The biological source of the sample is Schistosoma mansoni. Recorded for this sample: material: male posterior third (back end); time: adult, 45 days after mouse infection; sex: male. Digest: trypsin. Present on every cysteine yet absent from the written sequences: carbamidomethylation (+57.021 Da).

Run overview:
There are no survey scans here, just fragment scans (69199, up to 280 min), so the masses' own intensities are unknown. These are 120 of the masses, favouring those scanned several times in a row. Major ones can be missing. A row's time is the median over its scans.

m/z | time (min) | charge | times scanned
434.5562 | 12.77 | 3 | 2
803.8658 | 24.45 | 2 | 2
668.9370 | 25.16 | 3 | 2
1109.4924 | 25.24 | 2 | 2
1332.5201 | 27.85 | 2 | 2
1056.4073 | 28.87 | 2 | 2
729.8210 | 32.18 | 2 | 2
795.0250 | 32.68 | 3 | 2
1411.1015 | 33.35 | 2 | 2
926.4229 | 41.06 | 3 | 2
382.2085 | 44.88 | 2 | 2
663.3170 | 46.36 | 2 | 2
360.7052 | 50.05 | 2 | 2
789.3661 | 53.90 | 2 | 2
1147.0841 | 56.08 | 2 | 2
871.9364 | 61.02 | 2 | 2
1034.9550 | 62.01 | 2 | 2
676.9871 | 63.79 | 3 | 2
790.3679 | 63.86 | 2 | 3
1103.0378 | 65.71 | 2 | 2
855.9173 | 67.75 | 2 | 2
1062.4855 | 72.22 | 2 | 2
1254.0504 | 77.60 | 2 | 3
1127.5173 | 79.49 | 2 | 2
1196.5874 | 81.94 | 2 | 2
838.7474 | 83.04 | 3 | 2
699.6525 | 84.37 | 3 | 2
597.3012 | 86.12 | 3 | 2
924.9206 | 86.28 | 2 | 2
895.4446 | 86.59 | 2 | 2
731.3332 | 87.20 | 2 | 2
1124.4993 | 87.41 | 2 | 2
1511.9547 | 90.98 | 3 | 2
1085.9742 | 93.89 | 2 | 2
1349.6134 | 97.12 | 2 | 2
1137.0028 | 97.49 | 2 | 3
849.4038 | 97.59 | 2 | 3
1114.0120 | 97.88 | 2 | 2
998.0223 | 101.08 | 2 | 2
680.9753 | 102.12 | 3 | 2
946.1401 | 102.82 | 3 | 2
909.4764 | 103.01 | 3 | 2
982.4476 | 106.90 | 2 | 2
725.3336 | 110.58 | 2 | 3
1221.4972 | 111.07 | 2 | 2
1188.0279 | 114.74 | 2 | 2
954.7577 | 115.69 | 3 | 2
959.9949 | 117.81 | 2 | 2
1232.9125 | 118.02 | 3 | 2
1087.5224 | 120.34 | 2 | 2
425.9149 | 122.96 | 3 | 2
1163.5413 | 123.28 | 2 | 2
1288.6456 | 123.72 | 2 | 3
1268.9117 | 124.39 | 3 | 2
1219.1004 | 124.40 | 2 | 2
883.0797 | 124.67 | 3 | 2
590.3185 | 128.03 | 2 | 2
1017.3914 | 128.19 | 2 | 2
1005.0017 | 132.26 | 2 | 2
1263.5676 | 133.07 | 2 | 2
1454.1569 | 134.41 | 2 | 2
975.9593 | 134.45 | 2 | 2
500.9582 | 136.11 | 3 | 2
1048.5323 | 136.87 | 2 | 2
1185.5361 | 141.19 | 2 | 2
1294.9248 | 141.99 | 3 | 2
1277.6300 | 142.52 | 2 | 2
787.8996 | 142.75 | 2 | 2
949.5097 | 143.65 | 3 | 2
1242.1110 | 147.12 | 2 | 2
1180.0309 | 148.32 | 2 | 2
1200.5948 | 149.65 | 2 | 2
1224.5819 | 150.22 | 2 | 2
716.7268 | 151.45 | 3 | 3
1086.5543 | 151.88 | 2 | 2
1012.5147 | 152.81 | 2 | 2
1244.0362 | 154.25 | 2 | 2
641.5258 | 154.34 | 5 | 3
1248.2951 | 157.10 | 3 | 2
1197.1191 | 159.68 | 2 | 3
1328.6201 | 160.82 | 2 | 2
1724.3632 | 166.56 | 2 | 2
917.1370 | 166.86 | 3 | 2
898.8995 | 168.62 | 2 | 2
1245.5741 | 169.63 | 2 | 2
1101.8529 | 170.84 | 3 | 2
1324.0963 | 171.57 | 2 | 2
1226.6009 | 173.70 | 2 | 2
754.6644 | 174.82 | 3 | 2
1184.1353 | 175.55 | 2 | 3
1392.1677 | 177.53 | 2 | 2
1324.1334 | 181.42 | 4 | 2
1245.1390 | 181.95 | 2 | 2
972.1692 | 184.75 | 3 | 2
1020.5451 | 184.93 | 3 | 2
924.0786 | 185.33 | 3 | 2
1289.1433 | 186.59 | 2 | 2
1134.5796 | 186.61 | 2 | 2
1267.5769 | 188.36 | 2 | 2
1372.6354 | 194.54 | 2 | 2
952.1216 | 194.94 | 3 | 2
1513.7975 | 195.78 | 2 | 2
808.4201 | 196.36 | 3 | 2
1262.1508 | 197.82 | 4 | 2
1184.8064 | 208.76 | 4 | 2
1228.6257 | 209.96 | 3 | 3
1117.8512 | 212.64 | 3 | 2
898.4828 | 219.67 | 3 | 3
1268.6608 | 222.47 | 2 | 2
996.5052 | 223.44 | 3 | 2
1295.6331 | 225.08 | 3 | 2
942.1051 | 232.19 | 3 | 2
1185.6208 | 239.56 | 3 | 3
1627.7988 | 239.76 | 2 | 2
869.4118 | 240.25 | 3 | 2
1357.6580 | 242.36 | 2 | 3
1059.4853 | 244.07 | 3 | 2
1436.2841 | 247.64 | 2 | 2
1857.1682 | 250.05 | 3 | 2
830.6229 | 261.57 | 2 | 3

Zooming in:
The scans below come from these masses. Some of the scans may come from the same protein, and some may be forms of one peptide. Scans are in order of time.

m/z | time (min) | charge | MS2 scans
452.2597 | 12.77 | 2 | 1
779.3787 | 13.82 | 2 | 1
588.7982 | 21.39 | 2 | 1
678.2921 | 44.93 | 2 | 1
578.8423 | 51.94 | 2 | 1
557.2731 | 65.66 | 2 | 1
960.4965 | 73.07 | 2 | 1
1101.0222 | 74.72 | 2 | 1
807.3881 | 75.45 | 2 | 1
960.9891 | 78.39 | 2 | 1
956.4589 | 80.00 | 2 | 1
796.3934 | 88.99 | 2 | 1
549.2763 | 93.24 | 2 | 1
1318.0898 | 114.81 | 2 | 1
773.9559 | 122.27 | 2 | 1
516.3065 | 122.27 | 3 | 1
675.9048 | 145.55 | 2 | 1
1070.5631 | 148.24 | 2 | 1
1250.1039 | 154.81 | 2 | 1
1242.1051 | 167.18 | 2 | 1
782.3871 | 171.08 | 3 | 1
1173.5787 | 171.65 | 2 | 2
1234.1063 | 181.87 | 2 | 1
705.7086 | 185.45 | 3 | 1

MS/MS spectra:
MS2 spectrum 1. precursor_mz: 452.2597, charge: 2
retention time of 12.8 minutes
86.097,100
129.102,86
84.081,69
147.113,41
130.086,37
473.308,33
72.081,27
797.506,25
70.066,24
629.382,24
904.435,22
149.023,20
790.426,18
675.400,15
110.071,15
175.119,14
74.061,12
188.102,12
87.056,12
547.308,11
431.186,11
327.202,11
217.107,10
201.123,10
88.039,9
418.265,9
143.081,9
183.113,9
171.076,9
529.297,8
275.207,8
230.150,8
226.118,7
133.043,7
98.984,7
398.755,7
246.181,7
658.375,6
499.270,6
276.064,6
Peak assignments: y1 +K at 147.11, y2 +V at 246.18, y4 +TA at 418.27, y5 +E at 547.31, y6 +K at 675.40, y7 +D at 790.43, y1-18 at 129.10, y1-17 at 130.09, y5-18 at 529.30, y6-17 at 658.38, a2 at 201.12, imm V at 72.08, imm T at 74.06, imm K-17 at 84.08, imm L/I at 86.10, imm D at 88.04
Possible identities:
1. LDKETAVK (high)
Source protein: Proteasome subunit beta (G4VAQ6)

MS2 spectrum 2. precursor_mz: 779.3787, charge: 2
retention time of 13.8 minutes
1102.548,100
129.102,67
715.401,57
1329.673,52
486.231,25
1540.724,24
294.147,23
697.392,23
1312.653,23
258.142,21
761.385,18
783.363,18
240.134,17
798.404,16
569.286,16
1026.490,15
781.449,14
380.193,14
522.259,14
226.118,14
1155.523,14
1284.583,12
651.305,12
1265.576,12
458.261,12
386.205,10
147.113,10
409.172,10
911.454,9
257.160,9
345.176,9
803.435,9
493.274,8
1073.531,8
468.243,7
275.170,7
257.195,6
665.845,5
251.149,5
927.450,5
Peak assignments: y1 +K at 147.11, y2 +Q at 275.17, y11 at 1329.67, b4 at 486.23, b7 +PAE at 783.36, b8 +K at 911.45, b9 +D at 1026.49, b10 +E at 1155.52, y1-18 at 129.10, y2-18 at 257.16, y2-17 at 258.14, y3-17 at 386.21, y11-17 at 1312.65, b11-18 at 1265.58
Possible identities:
1. [+42.0106]-ADTRPAEKDEQQK (high)
Source protein: Y-box binding protein (Q27277)

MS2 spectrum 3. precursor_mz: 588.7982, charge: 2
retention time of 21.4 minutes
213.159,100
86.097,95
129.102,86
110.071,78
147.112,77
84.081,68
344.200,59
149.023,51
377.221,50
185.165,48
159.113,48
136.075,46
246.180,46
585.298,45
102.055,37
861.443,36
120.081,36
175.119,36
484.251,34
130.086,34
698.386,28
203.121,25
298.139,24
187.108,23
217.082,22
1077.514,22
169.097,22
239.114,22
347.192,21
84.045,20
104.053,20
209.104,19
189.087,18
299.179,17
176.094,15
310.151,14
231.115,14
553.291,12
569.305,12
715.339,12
Peak assignments: y1 +K at 147.11, y3 +AE at 347.19, y4 +H at 484.25, y5 +T at 585.30, y6 +I at 698.39, y7 +Y at 861.44, y9 +SE at 1077.51, b2 +VS at 187.11, y1-18 at 129.10, y1-17 at 130.09, b2-18 at 169.10, b3-18 at 298.14, a2 at 159.11, int(SE-28) at 189.09, int(HA) at 209.10, int(SE) at 217.08, int(TH) at 239.11, int(THA) at 310.15, imm E-18 at 84.05, imm K-17 at 84.08, imm L/I at 86.10, imm E at 102.06, imm H at 110.07, imm Y at 136.08
Possible identities:
1. VSEYITHAEK (high)
Source protein: MIT domain-containing protein (A0A3Q0KEX9)

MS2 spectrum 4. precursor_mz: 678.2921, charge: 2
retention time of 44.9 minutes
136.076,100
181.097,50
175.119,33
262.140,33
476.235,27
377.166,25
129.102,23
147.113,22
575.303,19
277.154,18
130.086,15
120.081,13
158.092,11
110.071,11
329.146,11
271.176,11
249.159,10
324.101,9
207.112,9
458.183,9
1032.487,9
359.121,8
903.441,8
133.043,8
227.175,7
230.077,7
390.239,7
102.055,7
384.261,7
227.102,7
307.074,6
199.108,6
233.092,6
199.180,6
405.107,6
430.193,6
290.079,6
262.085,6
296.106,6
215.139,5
Peak assignments: y1 +K at 147.11, y2 +D at 262.14, y3 +D at 377.17, y4 +V at 476.24, y5 +V at 575.30, y8 +DNV at 903.44, y9 +E at 1032.49, b2 +YC at 324.10, y1-18 at 129.10, y1-17 at 130.09, a2 at 296.11, int(DN) at 230.08, int(CE-28) at 262.09, int(CE) at 290.08, int(DNV) at 329.15, int(EDN) at 359.12, int(CED) at 405.11, imm E at 102.06, imm C(cam) at 133.04, imm Y at 136.08
Possible identities:
1. YCEDNVVVDDK (high)
Source protein: Family C56 non-peptidase homologue (C56 family) (G4VDR4)

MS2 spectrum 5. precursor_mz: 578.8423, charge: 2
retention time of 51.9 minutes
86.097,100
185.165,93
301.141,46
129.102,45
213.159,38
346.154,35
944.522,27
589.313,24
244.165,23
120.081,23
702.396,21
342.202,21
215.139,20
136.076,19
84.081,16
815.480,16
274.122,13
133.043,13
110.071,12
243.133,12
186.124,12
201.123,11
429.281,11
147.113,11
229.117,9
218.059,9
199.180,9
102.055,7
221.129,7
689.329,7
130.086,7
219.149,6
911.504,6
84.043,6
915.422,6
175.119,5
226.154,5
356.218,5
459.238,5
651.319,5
Peak assignments: y1 +K at 147.11, y2 +P at 244.17, y4 +GK at 429.28, y5 +C at 589.31, y6 +L at 702.40, y7 +L at 815.48, y8 +E at 944.52, b2 +LV at 213.16, b3 +E at 342.20, y1-18 at 129.10, y1-17 at 130.09, y2-18 at 226.15, a2 at 185.17, int(GK) at 186.12, int(VE-28) at 201.12, int(EL-28) at 215.14, int(CG) at 218.06, int(VE) at 229.12, int(EL) at 243.13, int(LC) at 274.12, int(CGK) at 346.15, int(ELL) at 356.22, int(LCGK) at 459.24, imm E-18 at 84.04, imm K-17 at 84.08, imm L/I at 86.10, imm E at 102.06, imm C(cam) at 133.04
Possible identities:
1. LVELLCGKPK (high)
Source protein: Family C56 non-peptidase homologue (C56 family) (G4VDR4)

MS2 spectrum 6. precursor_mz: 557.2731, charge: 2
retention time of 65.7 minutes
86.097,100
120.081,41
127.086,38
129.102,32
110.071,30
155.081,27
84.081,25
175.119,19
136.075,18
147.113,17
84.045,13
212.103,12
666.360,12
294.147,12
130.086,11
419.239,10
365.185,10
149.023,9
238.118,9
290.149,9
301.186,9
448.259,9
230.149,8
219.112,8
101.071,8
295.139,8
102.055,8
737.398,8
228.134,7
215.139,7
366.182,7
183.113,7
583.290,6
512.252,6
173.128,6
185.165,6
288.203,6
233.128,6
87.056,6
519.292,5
Peak assignments: y1 +K at 147.11, y2 +M[+15.9949] at 294.15, y3 +A at 365.19, y4 +F at 512.25, y5 +A at 583.29, b2 +GP at 155.08, b3 +G at 212.10, y1-18 at 129.10, y1-17 at 130.09, y2-64 at 230.15, y3-64 at 301.19, y5-64 at 519.29, y6-64 at 666.36, y7-64 at 737.40, b4-18 at 295.14, a2 at 127.09, int(AFA) at 290.15, int(FAF) at 366.18, imm K-17 at 84.08, imm F at 120.08
Possible identities:
1. GPGTAFAFAM[+15.9949]K (high)
Source protein: Family C56 non-peptidase homologue (C56 family) (G4VDR4)

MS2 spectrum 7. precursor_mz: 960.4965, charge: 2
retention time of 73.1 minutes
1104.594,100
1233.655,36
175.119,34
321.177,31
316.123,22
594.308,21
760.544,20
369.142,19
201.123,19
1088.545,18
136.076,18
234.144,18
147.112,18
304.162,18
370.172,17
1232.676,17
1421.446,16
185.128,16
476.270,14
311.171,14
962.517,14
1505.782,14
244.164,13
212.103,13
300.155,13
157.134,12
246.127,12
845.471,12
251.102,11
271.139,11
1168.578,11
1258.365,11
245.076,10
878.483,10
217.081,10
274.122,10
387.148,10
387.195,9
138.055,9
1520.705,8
Peak assignments: y1 +K at 147.11, y2 +S at 234.14, y3 +S at 321.18, y6 +SSV at 594.31, y11 at 1104.59, y12 +K at 1232.68, y14 +CI at 1505.78, b4 at 316.12, int(NGV) at 271.14, int(PNV) at 311.17
Possible identities:
1. GSNGVCIKPNVSLSSVSSK (fairly high)
Source protein: Family C56 non-peptidase homologue (C56 family) (G4VDR4)

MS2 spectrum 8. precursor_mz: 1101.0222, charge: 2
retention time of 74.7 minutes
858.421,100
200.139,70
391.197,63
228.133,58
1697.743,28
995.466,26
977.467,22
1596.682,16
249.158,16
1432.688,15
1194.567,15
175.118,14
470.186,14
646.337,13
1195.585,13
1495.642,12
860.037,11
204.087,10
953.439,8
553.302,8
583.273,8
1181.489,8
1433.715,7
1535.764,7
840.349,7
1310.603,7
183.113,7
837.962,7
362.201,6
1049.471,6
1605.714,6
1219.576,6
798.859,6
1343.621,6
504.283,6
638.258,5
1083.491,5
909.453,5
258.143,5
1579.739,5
Peak assignments: y5 at 646.34, y7 +PD at 858.42, y8 +H at 995.47, y10 +AQ at 1194.57, y13 +GED at 1495.64, y14 +T at 1596.68, y14^2 at 798.86, y15 +T at 1697.74, b2 +NI at 228.13, b3 +Y at 391.20, b4 +L at 504.28, b12 at 1343.62, y2-18 at 258.14, y8-18 at 977.47, a2 at 200.14, int(PDEQ) at 470.19, int(PDEQI) at 583.27
Possible identities:
1. NIYLTTGEDAQHPDEQIEK (high)
Source protein: MIT domain-containing protein (A0A3Q0KEX9)

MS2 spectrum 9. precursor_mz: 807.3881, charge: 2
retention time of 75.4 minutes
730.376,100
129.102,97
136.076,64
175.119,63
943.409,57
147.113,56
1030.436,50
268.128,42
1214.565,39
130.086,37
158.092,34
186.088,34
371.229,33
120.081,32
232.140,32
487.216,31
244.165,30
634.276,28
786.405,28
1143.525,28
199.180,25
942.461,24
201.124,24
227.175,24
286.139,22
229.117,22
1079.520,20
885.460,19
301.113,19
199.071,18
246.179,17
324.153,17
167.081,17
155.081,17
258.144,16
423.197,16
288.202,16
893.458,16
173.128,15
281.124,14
Peak assignments: nothing assigned
Possible identities: no reliable match

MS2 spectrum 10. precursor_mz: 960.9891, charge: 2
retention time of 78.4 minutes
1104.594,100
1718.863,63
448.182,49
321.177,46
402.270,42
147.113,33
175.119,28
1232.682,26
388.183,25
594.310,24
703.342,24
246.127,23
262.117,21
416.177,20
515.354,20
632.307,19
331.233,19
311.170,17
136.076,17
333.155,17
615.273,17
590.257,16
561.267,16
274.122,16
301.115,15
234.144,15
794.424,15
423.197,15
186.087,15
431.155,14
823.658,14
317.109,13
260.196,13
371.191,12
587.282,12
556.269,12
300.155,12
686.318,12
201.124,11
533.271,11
Compared with scan 7, this peptide measures about 0.99 Da heavier. Recurring here: that scan's y1, y2, y3, y6, y11 and y12. Shifted by that mass: that scan's b4 to 317.11.
Peak assignments: y1 +K at 147.11, y2 +S at 234.14, y3 +S at 321.18, y6 +SSV at 594.31, y8 +SL at 794.42, y11 +PNV at 1104.59, y12 +K at 1232.68, b4 at 317.11, b5 +V at 416.18, a5 at 388.18, int(PNV) at 311.17
Possible identities:
1. GSN[+0.9840]GVCIKPNVSLSSVSSK (fairly high)
Source protein: Family C56 non-peptidase homologue (C56 family) (G4VDR4)

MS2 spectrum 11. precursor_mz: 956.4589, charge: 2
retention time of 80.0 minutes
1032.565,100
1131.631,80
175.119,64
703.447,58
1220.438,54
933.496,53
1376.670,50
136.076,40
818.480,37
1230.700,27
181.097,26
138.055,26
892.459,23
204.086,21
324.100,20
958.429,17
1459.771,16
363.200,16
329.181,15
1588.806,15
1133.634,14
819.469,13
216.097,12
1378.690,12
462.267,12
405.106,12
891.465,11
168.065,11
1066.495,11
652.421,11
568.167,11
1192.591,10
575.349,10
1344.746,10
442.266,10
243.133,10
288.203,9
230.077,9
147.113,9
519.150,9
Compared with scan 4, this peptide measures about 556.33 Da heavier. Shared peaks include that scan's b2. Moved by the same mass: scan 4's y1 to 703.45 (y6 here), y3 to 933.50 (y8 here), y4 to 1032.57 (y9 here), y5 to 1131.63 (y10 here), y8 to 1459.77 (y13 here).
Peak assignments: y1 +R at 175.12, y3 +TS at 363.20, y4 +V at 462.27, y5 +L at 575.35, y6 +K at 703.45, y8 +DD at 933.50, y9 +V at 1032.57, y10 +V at 1131.63, y11 +V at 1230.70, y12 +N at 1344.75, y13 +D at 1459.77, y14 +E at 1588.81, b2 +YC at 324.10, b4 +ED at 568.17, int(DN) at 230.08, int(CED) at 405.11, int(CEDN) at 519.15, imm Y at 136.08
Possible identities:
1. YCEDNVVVDDKLVTSR (high)
Source protein: Family C56 non-peptidase homologue (C56 family) (G4VDR4)

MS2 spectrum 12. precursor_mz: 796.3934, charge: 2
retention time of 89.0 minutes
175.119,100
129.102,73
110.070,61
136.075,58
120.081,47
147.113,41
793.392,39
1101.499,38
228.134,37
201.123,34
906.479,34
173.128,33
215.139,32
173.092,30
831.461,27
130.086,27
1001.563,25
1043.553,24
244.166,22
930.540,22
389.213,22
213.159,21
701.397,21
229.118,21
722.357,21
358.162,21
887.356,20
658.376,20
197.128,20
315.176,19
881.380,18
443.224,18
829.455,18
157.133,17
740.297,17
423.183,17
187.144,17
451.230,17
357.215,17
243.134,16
Peak assignments: y1 +R at 175.12, y6 at 722.36, y7 +A at 793.39, y8 +L at 906.48, int(ELD) at 358.16, imm Y at 136.08
Possible identities:
1. EELDAQLAAYNAQR (low)
Source protein: RNA and export factor binding protein, putative (A0A3Q0KBU1), if the peptide is right

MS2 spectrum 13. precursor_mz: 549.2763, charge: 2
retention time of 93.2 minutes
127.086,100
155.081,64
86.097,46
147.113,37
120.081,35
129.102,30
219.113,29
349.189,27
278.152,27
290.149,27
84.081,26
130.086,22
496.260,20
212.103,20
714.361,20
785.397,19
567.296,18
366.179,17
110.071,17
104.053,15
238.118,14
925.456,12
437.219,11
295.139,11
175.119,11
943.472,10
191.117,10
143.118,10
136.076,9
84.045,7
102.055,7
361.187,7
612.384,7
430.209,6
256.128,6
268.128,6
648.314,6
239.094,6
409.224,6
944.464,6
Relative to scan 6, this peptide measures about 15.99 Da lighter. Recurring here: that scan's b2, b3 and y1. Shifted by that mass: that scan's y2 to 278.15, y3 to 349.19, y4 to 496.26, y5 to 567.30.
Peak assignments: y1 +K at 147.11, y2 +M at 278.15, y3 +A at 349.19, y4 +F at 496.26, y5 +A at 567.30, y6 +F at 714.36, y7 +A at 785.40, y9 +GT at 943.47, b2 +GP at 155.08, b3 +G at 212.10, y1-18 at 129.10, y1-17 at 130.09, y9-18 at 925.46, b4-18 at 295.14, b5-18 at 366.18, a2 at 127.09, int(AF-28) at 191.12, int(AF) at 219.11, int(PGT-18) at 238.12, int(PGT) at 256.13, int(AFA) at 290.15, int(AFAF) at 437.22, imm K-17 at 84.08, imm M at 104.05, imm F at 120.08
Possible identities:
1. GPGTAFAFAMK (high)
Source protein: Family C56 non-peptidase homologue (C56 family) (G4VDR4)

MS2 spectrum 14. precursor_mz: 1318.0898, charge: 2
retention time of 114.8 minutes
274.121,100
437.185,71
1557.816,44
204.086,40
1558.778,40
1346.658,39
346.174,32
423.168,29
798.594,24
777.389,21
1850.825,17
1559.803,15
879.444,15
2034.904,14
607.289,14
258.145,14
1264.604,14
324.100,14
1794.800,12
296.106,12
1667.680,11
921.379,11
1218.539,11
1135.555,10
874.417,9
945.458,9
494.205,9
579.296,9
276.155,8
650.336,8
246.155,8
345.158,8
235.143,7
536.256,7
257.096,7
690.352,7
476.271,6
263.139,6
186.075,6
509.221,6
Peak assignments: nothing assigned
Possible identities: not identified

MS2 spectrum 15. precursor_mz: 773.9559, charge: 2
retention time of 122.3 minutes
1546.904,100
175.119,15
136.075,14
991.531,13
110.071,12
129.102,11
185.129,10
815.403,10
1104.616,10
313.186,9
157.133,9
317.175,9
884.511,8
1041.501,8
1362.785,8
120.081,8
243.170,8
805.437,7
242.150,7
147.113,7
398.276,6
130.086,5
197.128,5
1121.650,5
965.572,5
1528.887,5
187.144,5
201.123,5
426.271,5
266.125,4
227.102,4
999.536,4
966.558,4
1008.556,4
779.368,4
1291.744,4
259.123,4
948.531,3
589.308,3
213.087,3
Peak assignments: y1 +R at 175.12, y8 at 1008.56, y9 +L at 1121.65, y11 +GL at 1291.74, y12 +A at 1362.79, b2 +AL at 185.13, b4 +AG at 313.19, b5 +L at 426.27, y6-17 at 805.44, y8-17 at 991.53, y9-17 at 1104.62, a2 at 157.13, a5 at 398.28, parent at 1546.90, int(LAG) at 242.15, imm Y at 136.08
Possible identities:
1. ALAGLLSVTLYNRR (fairly high)
Source protein: Proteasome subunit beta (G4VAQ6)

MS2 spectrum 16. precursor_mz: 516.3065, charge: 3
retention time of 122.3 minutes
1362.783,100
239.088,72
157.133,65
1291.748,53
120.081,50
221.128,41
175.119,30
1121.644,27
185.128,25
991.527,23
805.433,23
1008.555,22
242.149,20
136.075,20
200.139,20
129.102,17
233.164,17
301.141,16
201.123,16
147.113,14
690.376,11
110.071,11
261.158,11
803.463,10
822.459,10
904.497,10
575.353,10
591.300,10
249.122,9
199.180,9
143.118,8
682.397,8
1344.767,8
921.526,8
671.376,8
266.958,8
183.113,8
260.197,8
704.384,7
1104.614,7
The same neutral mass as scan 15, in a different charge state and at about the same time. The peaks in common include scan 15's b2, y1, y8, y9, y11 and y12.
Peak assignments: y1 +R at 175.12, y6 at 822.46, y7 +V at 921.53, y8 +S at 1008.56, y9 +L at 1121.64, y11 +GL at 1291.75, y12 +A at 1362.78, b2 +AL at 185.13, y4-17 at 591.30, y5-17 at 704.38, y6-17 at 805.43, y7-17 at 904.50, y8-17 at 991.53, y9-17 at 1104.61, y12-18 at 1344.77, a2 at 157.13, int(LS-18) at 183.11, int(LS) at 201.12, int(LAG) at 242.15, imm Y at 136.08
Possible identities:
1. ALAGLLSVTLYNRR (high)
Source protein: Proteasome subunit beta (G4VAQ6)

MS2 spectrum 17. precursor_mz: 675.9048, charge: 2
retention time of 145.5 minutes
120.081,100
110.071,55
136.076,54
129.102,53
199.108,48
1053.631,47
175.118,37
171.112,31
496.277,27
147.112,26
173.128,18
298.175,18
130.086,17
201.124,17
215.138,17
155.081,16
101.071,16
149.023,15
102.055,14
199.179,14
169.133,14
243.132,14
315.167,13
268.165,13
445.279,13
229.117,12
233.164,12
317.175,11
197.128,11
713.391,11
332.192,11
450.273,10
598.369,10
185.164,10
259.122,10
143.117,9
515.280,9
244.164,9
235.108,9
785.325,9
Peak assignments: y1 +K at 147.11, y3 +GQ at 332.19, y4 +I at 445.28, y10 at 1053.63, b2 +TP at 199.11, b3 +V at 298.18, y1-18 at 129.10, y1-17 at 130.09, y3-17 at 315.17, a2 at 171.11, int(PGL) at 268.17, int(PGLLD) at 496.28, imm Q at 101.07
Possible identities:
1. TPVPGLLDIIGQK (high)
Source protein: Golgi resident protein GCP60 (G4M014)

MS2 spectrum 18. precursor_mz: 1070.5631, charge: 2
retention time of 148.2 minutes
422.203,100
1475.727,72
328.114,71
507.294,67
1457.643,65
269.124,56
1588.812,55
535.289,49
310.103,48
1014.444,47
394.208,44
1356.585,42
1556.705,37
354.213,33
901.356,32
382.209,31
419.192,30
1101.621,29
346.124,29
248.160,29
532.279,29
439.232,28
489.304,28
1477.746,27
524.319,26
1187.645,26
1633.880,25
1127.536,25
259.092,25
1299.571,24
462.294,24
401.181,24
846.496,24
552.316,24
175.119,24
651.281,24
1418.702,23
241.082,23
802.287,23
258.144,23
Peak assignments: y2 +TK at 248.16, y4 +TL at 462.29, y8 at 846.50, y11 +GFH at 1187.65, y13 +CA at 1418.70, y14 +G at 1475.73, y15 +L at 1588.81, b5 at 439.23, b6 +I at 552.32, b5-17 at 422.20, b6-17 at 535.29, a6 at 524.32, int(PGN) at 269.12, int(PGNI) at 382.21
Possible identities:
1. LGPGNILGCAGFHGDVLTLTK (fairly high)
Source protein: Proteasome subunit beta (G4VAQ6)
Probably mixed in: STGLLLVTGPYCYNGCPLR (2+), giving y1 at 175.12, y10 at 1299.57, y11 at 1356.59, y12 at 1457.64, y13 at 1556.71

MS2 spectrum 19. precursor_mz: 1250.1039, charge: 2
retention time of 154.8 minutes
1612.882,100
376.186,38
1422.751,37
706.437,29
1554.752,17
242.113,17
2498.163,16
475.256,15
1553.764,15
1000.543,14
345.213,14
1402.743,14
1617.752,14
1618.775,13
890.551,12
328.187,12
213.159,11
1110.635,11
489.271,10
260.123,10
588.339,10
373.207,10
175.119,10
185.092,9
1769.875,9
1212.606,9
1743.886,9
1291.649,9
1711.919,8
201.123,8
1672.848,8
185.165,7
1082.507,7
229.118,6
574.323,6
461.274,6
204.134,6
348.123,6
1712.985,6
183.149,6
Peak assignments: y2 +GK at 204.13, b3 +LFD at 376.19, b4 +L at 489.27, b5 +V at 588.34, a4 at 461.27
Possible identities:
1. LFDLVVM[+15.9949]PGGMGGSNAM[+15.9949]ASSELVGK (very low)
2. LFDLVVM[+15.9949]PGGM[+15.9949]GGSNAMASSELVGK (very low)
3. LFDLVVMPGGM[+15.9949]GGSNAM[+15.9949]ASSELVGK (very low)
Source protein: Family C56 non-peptidase homologue (C56 family) (G4VDR4), if the peptide is right

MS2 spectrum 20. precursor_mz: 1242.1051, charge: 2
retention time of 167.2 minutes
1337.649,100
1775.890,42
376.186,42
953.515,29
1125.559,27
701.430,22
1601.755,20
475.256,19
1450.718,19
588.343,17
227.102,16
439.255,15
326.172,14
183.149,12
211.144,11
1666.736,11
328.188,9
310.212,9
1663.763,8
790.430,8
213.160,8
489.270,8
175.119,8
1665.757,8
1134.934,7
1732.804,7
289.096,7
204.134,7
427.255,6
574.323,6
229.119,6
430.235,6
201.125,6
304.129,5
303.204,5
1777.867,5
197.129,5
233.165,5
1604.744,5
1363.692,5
Peak assignments: y2 +GK at 204.13, y3 +V at 303.20, y8 at 790.43, y18 at 1665.76, b3 +LFD at 376.19, b4 +L at 489.27, b5 +V at 588.34, y18-64 at 1601.76, y19-64 at 1732.80, a2 at 233.17
Possible identities:
1. LFDLVVMPGGMGGSNAM[+15.9949]ASSELVGK (low)
2. LFDLVVMPGGM[+15.9949]GGSNAMASSELVGK (low)
Source protein: Family C56 non-peptidase homologue (C56 family) (G4VDR4)

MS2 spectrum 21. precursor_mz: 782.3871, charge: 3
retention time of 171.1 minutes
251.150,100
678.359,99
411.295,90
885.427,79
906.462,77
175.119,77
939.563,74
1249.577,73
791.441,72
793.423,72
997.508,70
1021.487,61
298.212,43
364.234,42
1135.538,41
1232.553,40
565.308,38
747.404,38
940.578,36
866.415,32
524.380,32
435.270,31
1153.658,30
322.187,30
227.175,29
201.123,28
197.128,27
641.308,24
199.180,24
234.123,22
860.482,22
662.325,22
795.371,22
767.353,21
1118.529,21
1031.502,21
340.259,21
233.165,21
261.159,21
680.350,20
Peak assignments: y1 +R at 175.12, y2 +F at 322.19, y3 +L at 435.27, y5 +NE at 678.36, y6 +I at 791.44, y7 +D at 906.46, y8 +D at 1021.49, y9 +N at 1135.54, y10 +N at 1249.58, b2 +LH at 251.15, b3 +I at 364.23, b5 +SN at 565.31, b7 +LD at 793.42, b9 +FG at 997.51, y10-17 at 1232.55, int(IS) at 201.12, int(LF-28) at 233.17, int(LF) at 261.16
Possible identities:
1. LHISNLDFGVNNDDINELFR (high)
Source protein: RNA and export factor binding protein, putative (A0A3Q0KBU1)

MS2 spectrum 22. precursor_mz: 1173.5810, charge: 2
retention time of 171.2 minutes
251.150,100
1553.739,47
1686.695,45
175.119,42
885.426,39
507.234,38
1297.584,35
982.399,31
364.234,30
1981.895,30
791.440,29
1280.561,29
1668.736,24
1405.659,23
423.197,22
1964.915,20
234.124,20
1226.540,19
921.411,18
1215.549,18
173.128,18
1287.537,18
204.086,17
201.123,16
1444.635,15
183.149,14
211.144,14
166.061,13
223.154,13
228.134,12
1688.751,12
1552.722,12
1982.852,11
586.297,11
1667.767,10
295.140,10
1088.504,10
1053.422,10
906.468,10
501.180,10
Peak assignments: y1 +R at 175.12, y6 at 791.44, y7 +D at 906.47, y12 at 1405.66, y13 +F at 1552.72, y14 +D at 1667.77, b2 +LH at 251.15, b3 +I at 364.23, y17-17 at 1964.92, a2 at 223.15
Possible identities:
1. LHISNLDFGVNNDDINELFR isolated at M+1 (fairly high)
Source protein: RNA and export factor binding protein, putative (A0A3Q0KBU1)

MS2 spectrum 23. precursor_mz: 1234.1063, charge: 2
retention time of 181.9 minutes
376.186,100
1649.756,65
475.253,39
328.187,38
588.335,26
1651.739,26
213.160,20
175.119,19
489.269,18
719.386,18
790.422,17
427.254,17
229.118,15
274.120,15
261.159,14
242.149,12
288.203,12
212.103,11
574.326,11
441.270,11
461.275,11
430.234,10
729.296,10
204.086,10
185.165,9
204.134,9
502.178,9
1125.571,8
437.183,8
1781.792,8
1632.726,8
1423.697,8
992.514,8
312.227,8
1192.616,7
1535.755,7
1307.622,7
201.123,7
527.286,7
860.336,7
Peak assignments: y2 +GK at 204.13, y7 at 719.39, y8 +A at 790.42, y10 +AM at 992.51, y14 at 1307.62, y18 at 1649.76, b2 +LF at 261.16, b3 +D at 376.19, b4 +L at 489.27, b5 +V at 588.34, y18-17 at 1632.73, a4 at 461.28, int(LV-28) at 185.17, int(DL-28) at 201.12, int(PGG) at 212.10, int(LV) at 213.16, int(DL) at 229.12, int(AMA) at 274.12, int(LVV) at 312.23, int(DLV) at 328.19, int(DLVV) at 427.25, int(FDLV) at 475.25
Possible identities:
1. LFDLVVMPGGMGGSNAMASSELVGK (fairly high)
Source protein: Family C56 non-peptidase homologue (C56 family) (G4VDR4)

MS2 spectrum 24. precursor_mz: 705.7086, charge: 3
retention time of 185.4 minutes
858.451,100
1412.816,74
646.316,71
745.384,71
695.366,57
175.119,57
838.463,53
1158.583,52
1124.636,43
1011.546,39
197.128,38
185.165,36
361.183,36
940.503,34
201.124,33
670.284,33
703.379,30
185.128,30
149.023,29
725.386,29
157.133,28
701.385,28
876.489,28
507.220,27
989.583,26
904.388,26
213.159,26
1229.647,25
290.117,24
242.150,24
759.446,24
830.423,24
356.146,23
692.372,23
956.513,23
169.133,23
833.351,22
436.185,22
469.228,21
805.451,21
Peak assignments: y1 +R at 175.12, y3 +EG at 361.18, y6 +GLD at 646.32, y7 +V at 745.38, b5 at 695.37, b9 at 1158.58, y9-17 at 940.50
Possible identities:
1. RFFPFYVSNVLVGLDEGR (fairly high)
Source protein: Proteasome subunit beta (G4VAQ6)

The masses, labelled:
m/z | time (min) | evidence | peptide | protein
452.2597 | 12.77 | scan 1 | LDKETAVK | Proteasome subunit beta (G4VAQ6)
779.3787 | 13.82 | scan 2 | [+42.0106]-ADTRPAEKDEQQK | Y-box binding protein (Q27277)
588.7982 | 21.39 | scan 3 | VSEYITHAEK | MIT domain-containing protein (A0A3Q0KEX9)
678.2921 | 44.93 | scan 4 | YCEDNVVVDDK | Family C56 non-peptidase homologue (C56 family) (G4VDR4)
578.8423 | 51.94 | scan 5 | LVELLCGKPK | Family C56 non-peptidase homologue (C56 family) (G4VDR4)
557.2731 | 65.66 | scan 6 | GPGTAFAFAM[+15.9949]K | Family C56 non-peptidase homologue (C56 family) (G4VDR4)
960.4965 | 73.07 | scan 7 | GSNGVCIKPNVSLSSVSSK | Family C56 non-peptidase homologue (C56 family) (G4VDR4)
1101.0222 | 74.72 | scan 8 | NIYLTTGEDAQHPDEQIEK | MIT domain-containing protein (A0A3Q0KEX9)
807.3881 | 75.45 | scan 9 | no label | -
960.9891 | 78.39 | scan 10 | GSN[+0.9840]GVCIKPNVSLSSVSSK | Family C56 non-peptidase homologue (C56 family) (G4VDR4)
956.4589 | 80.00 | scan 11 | YCEDNVVVDDKLVTSR | Family C56 non-peptidase homologue (C56 family) (G4VDR4)
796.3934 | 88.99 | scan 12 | EELDAQLAAYNAQR (uncertain) | RNA and export factor binding protein, putative (A0A3Q0KBU1), if the peptide is right
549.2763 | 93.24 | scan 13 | GPGTAFAFAMK | Family C56 non-peptidase homologue (C56 family) (G4VDR4)
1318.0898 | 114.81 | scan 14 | no label | -
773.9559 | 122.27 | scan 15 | ALAGLLSVTLYNRR | Proteasome subunit beta (G4VAQ6)
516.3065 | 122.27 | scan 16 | ALAGLLSVTLYNRR | Proteasome subunit beta (G4VAQ6)
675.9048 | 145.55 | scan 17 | TPVPGLLDIIGQK | Golgi resident protein GCP60 (G4M014)
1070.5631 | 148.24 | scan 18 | LGPGNILGCAGFHGDVLTLTK | Proteasome subunit beta (G4VAQ6)
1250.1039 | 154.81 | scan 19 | LFDLVVM[+15.9949]PGGMGGSNAM[+15.9949]ASSELVGK (only a guess) | Family C56 non-peptidase homologue (C56 family) (G4VDR4), if the peptide is right
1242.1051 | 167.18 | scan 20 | LFDLVVMPGGMGGSNAM[+15.9949]ASSELVGK (site uncertain) | Family C56 non-peptidase homologue (C56 family) (G4VDR4)
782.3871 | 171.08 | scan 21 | LHISNLDFGVNNDDINELFR | RNA and export factor binding protein, putative (A0A3Q0KBU1)
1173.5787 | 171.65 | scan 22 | LHISNLDFGVNNDDINELFR isolated at M+1 | RNA and export factor binding protein, putative (A0A3Q0KBU1)
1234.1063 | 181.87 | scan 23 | LFDLVVMPGGMGGSNAMASSELVGK | Family C56 non-peptidase homologue (C56 family) (G4VDR4)
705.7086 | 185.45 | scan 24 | RFFPFYVSNVLVGLDEGR | Proteasome subunit beta (G4VAQ6)

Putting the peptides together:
- Scans 1, 15, 16, 18 and 24: 4 peptides of Proteasome subunit beta (G4VAQ6). These scans cover residues 47-67, 88-118 and 165-172 of its 212 residues.
- Scans 3 and 8: 2 peptides of MIT domain-containing protein (A0A3Q0KEX9). These scans cover residues 63-72 and 149-167 of its 249 residues.
- Scans 4, 5, 6, 7, 10, 11, 13, 20 and 23: 6 peptides of Family C56 non-peptidase homologue (C56 family) (G4VDR4). These scans cover residues 45-88 and 136-172 of its 184 residues. Scan 19 may belong here too.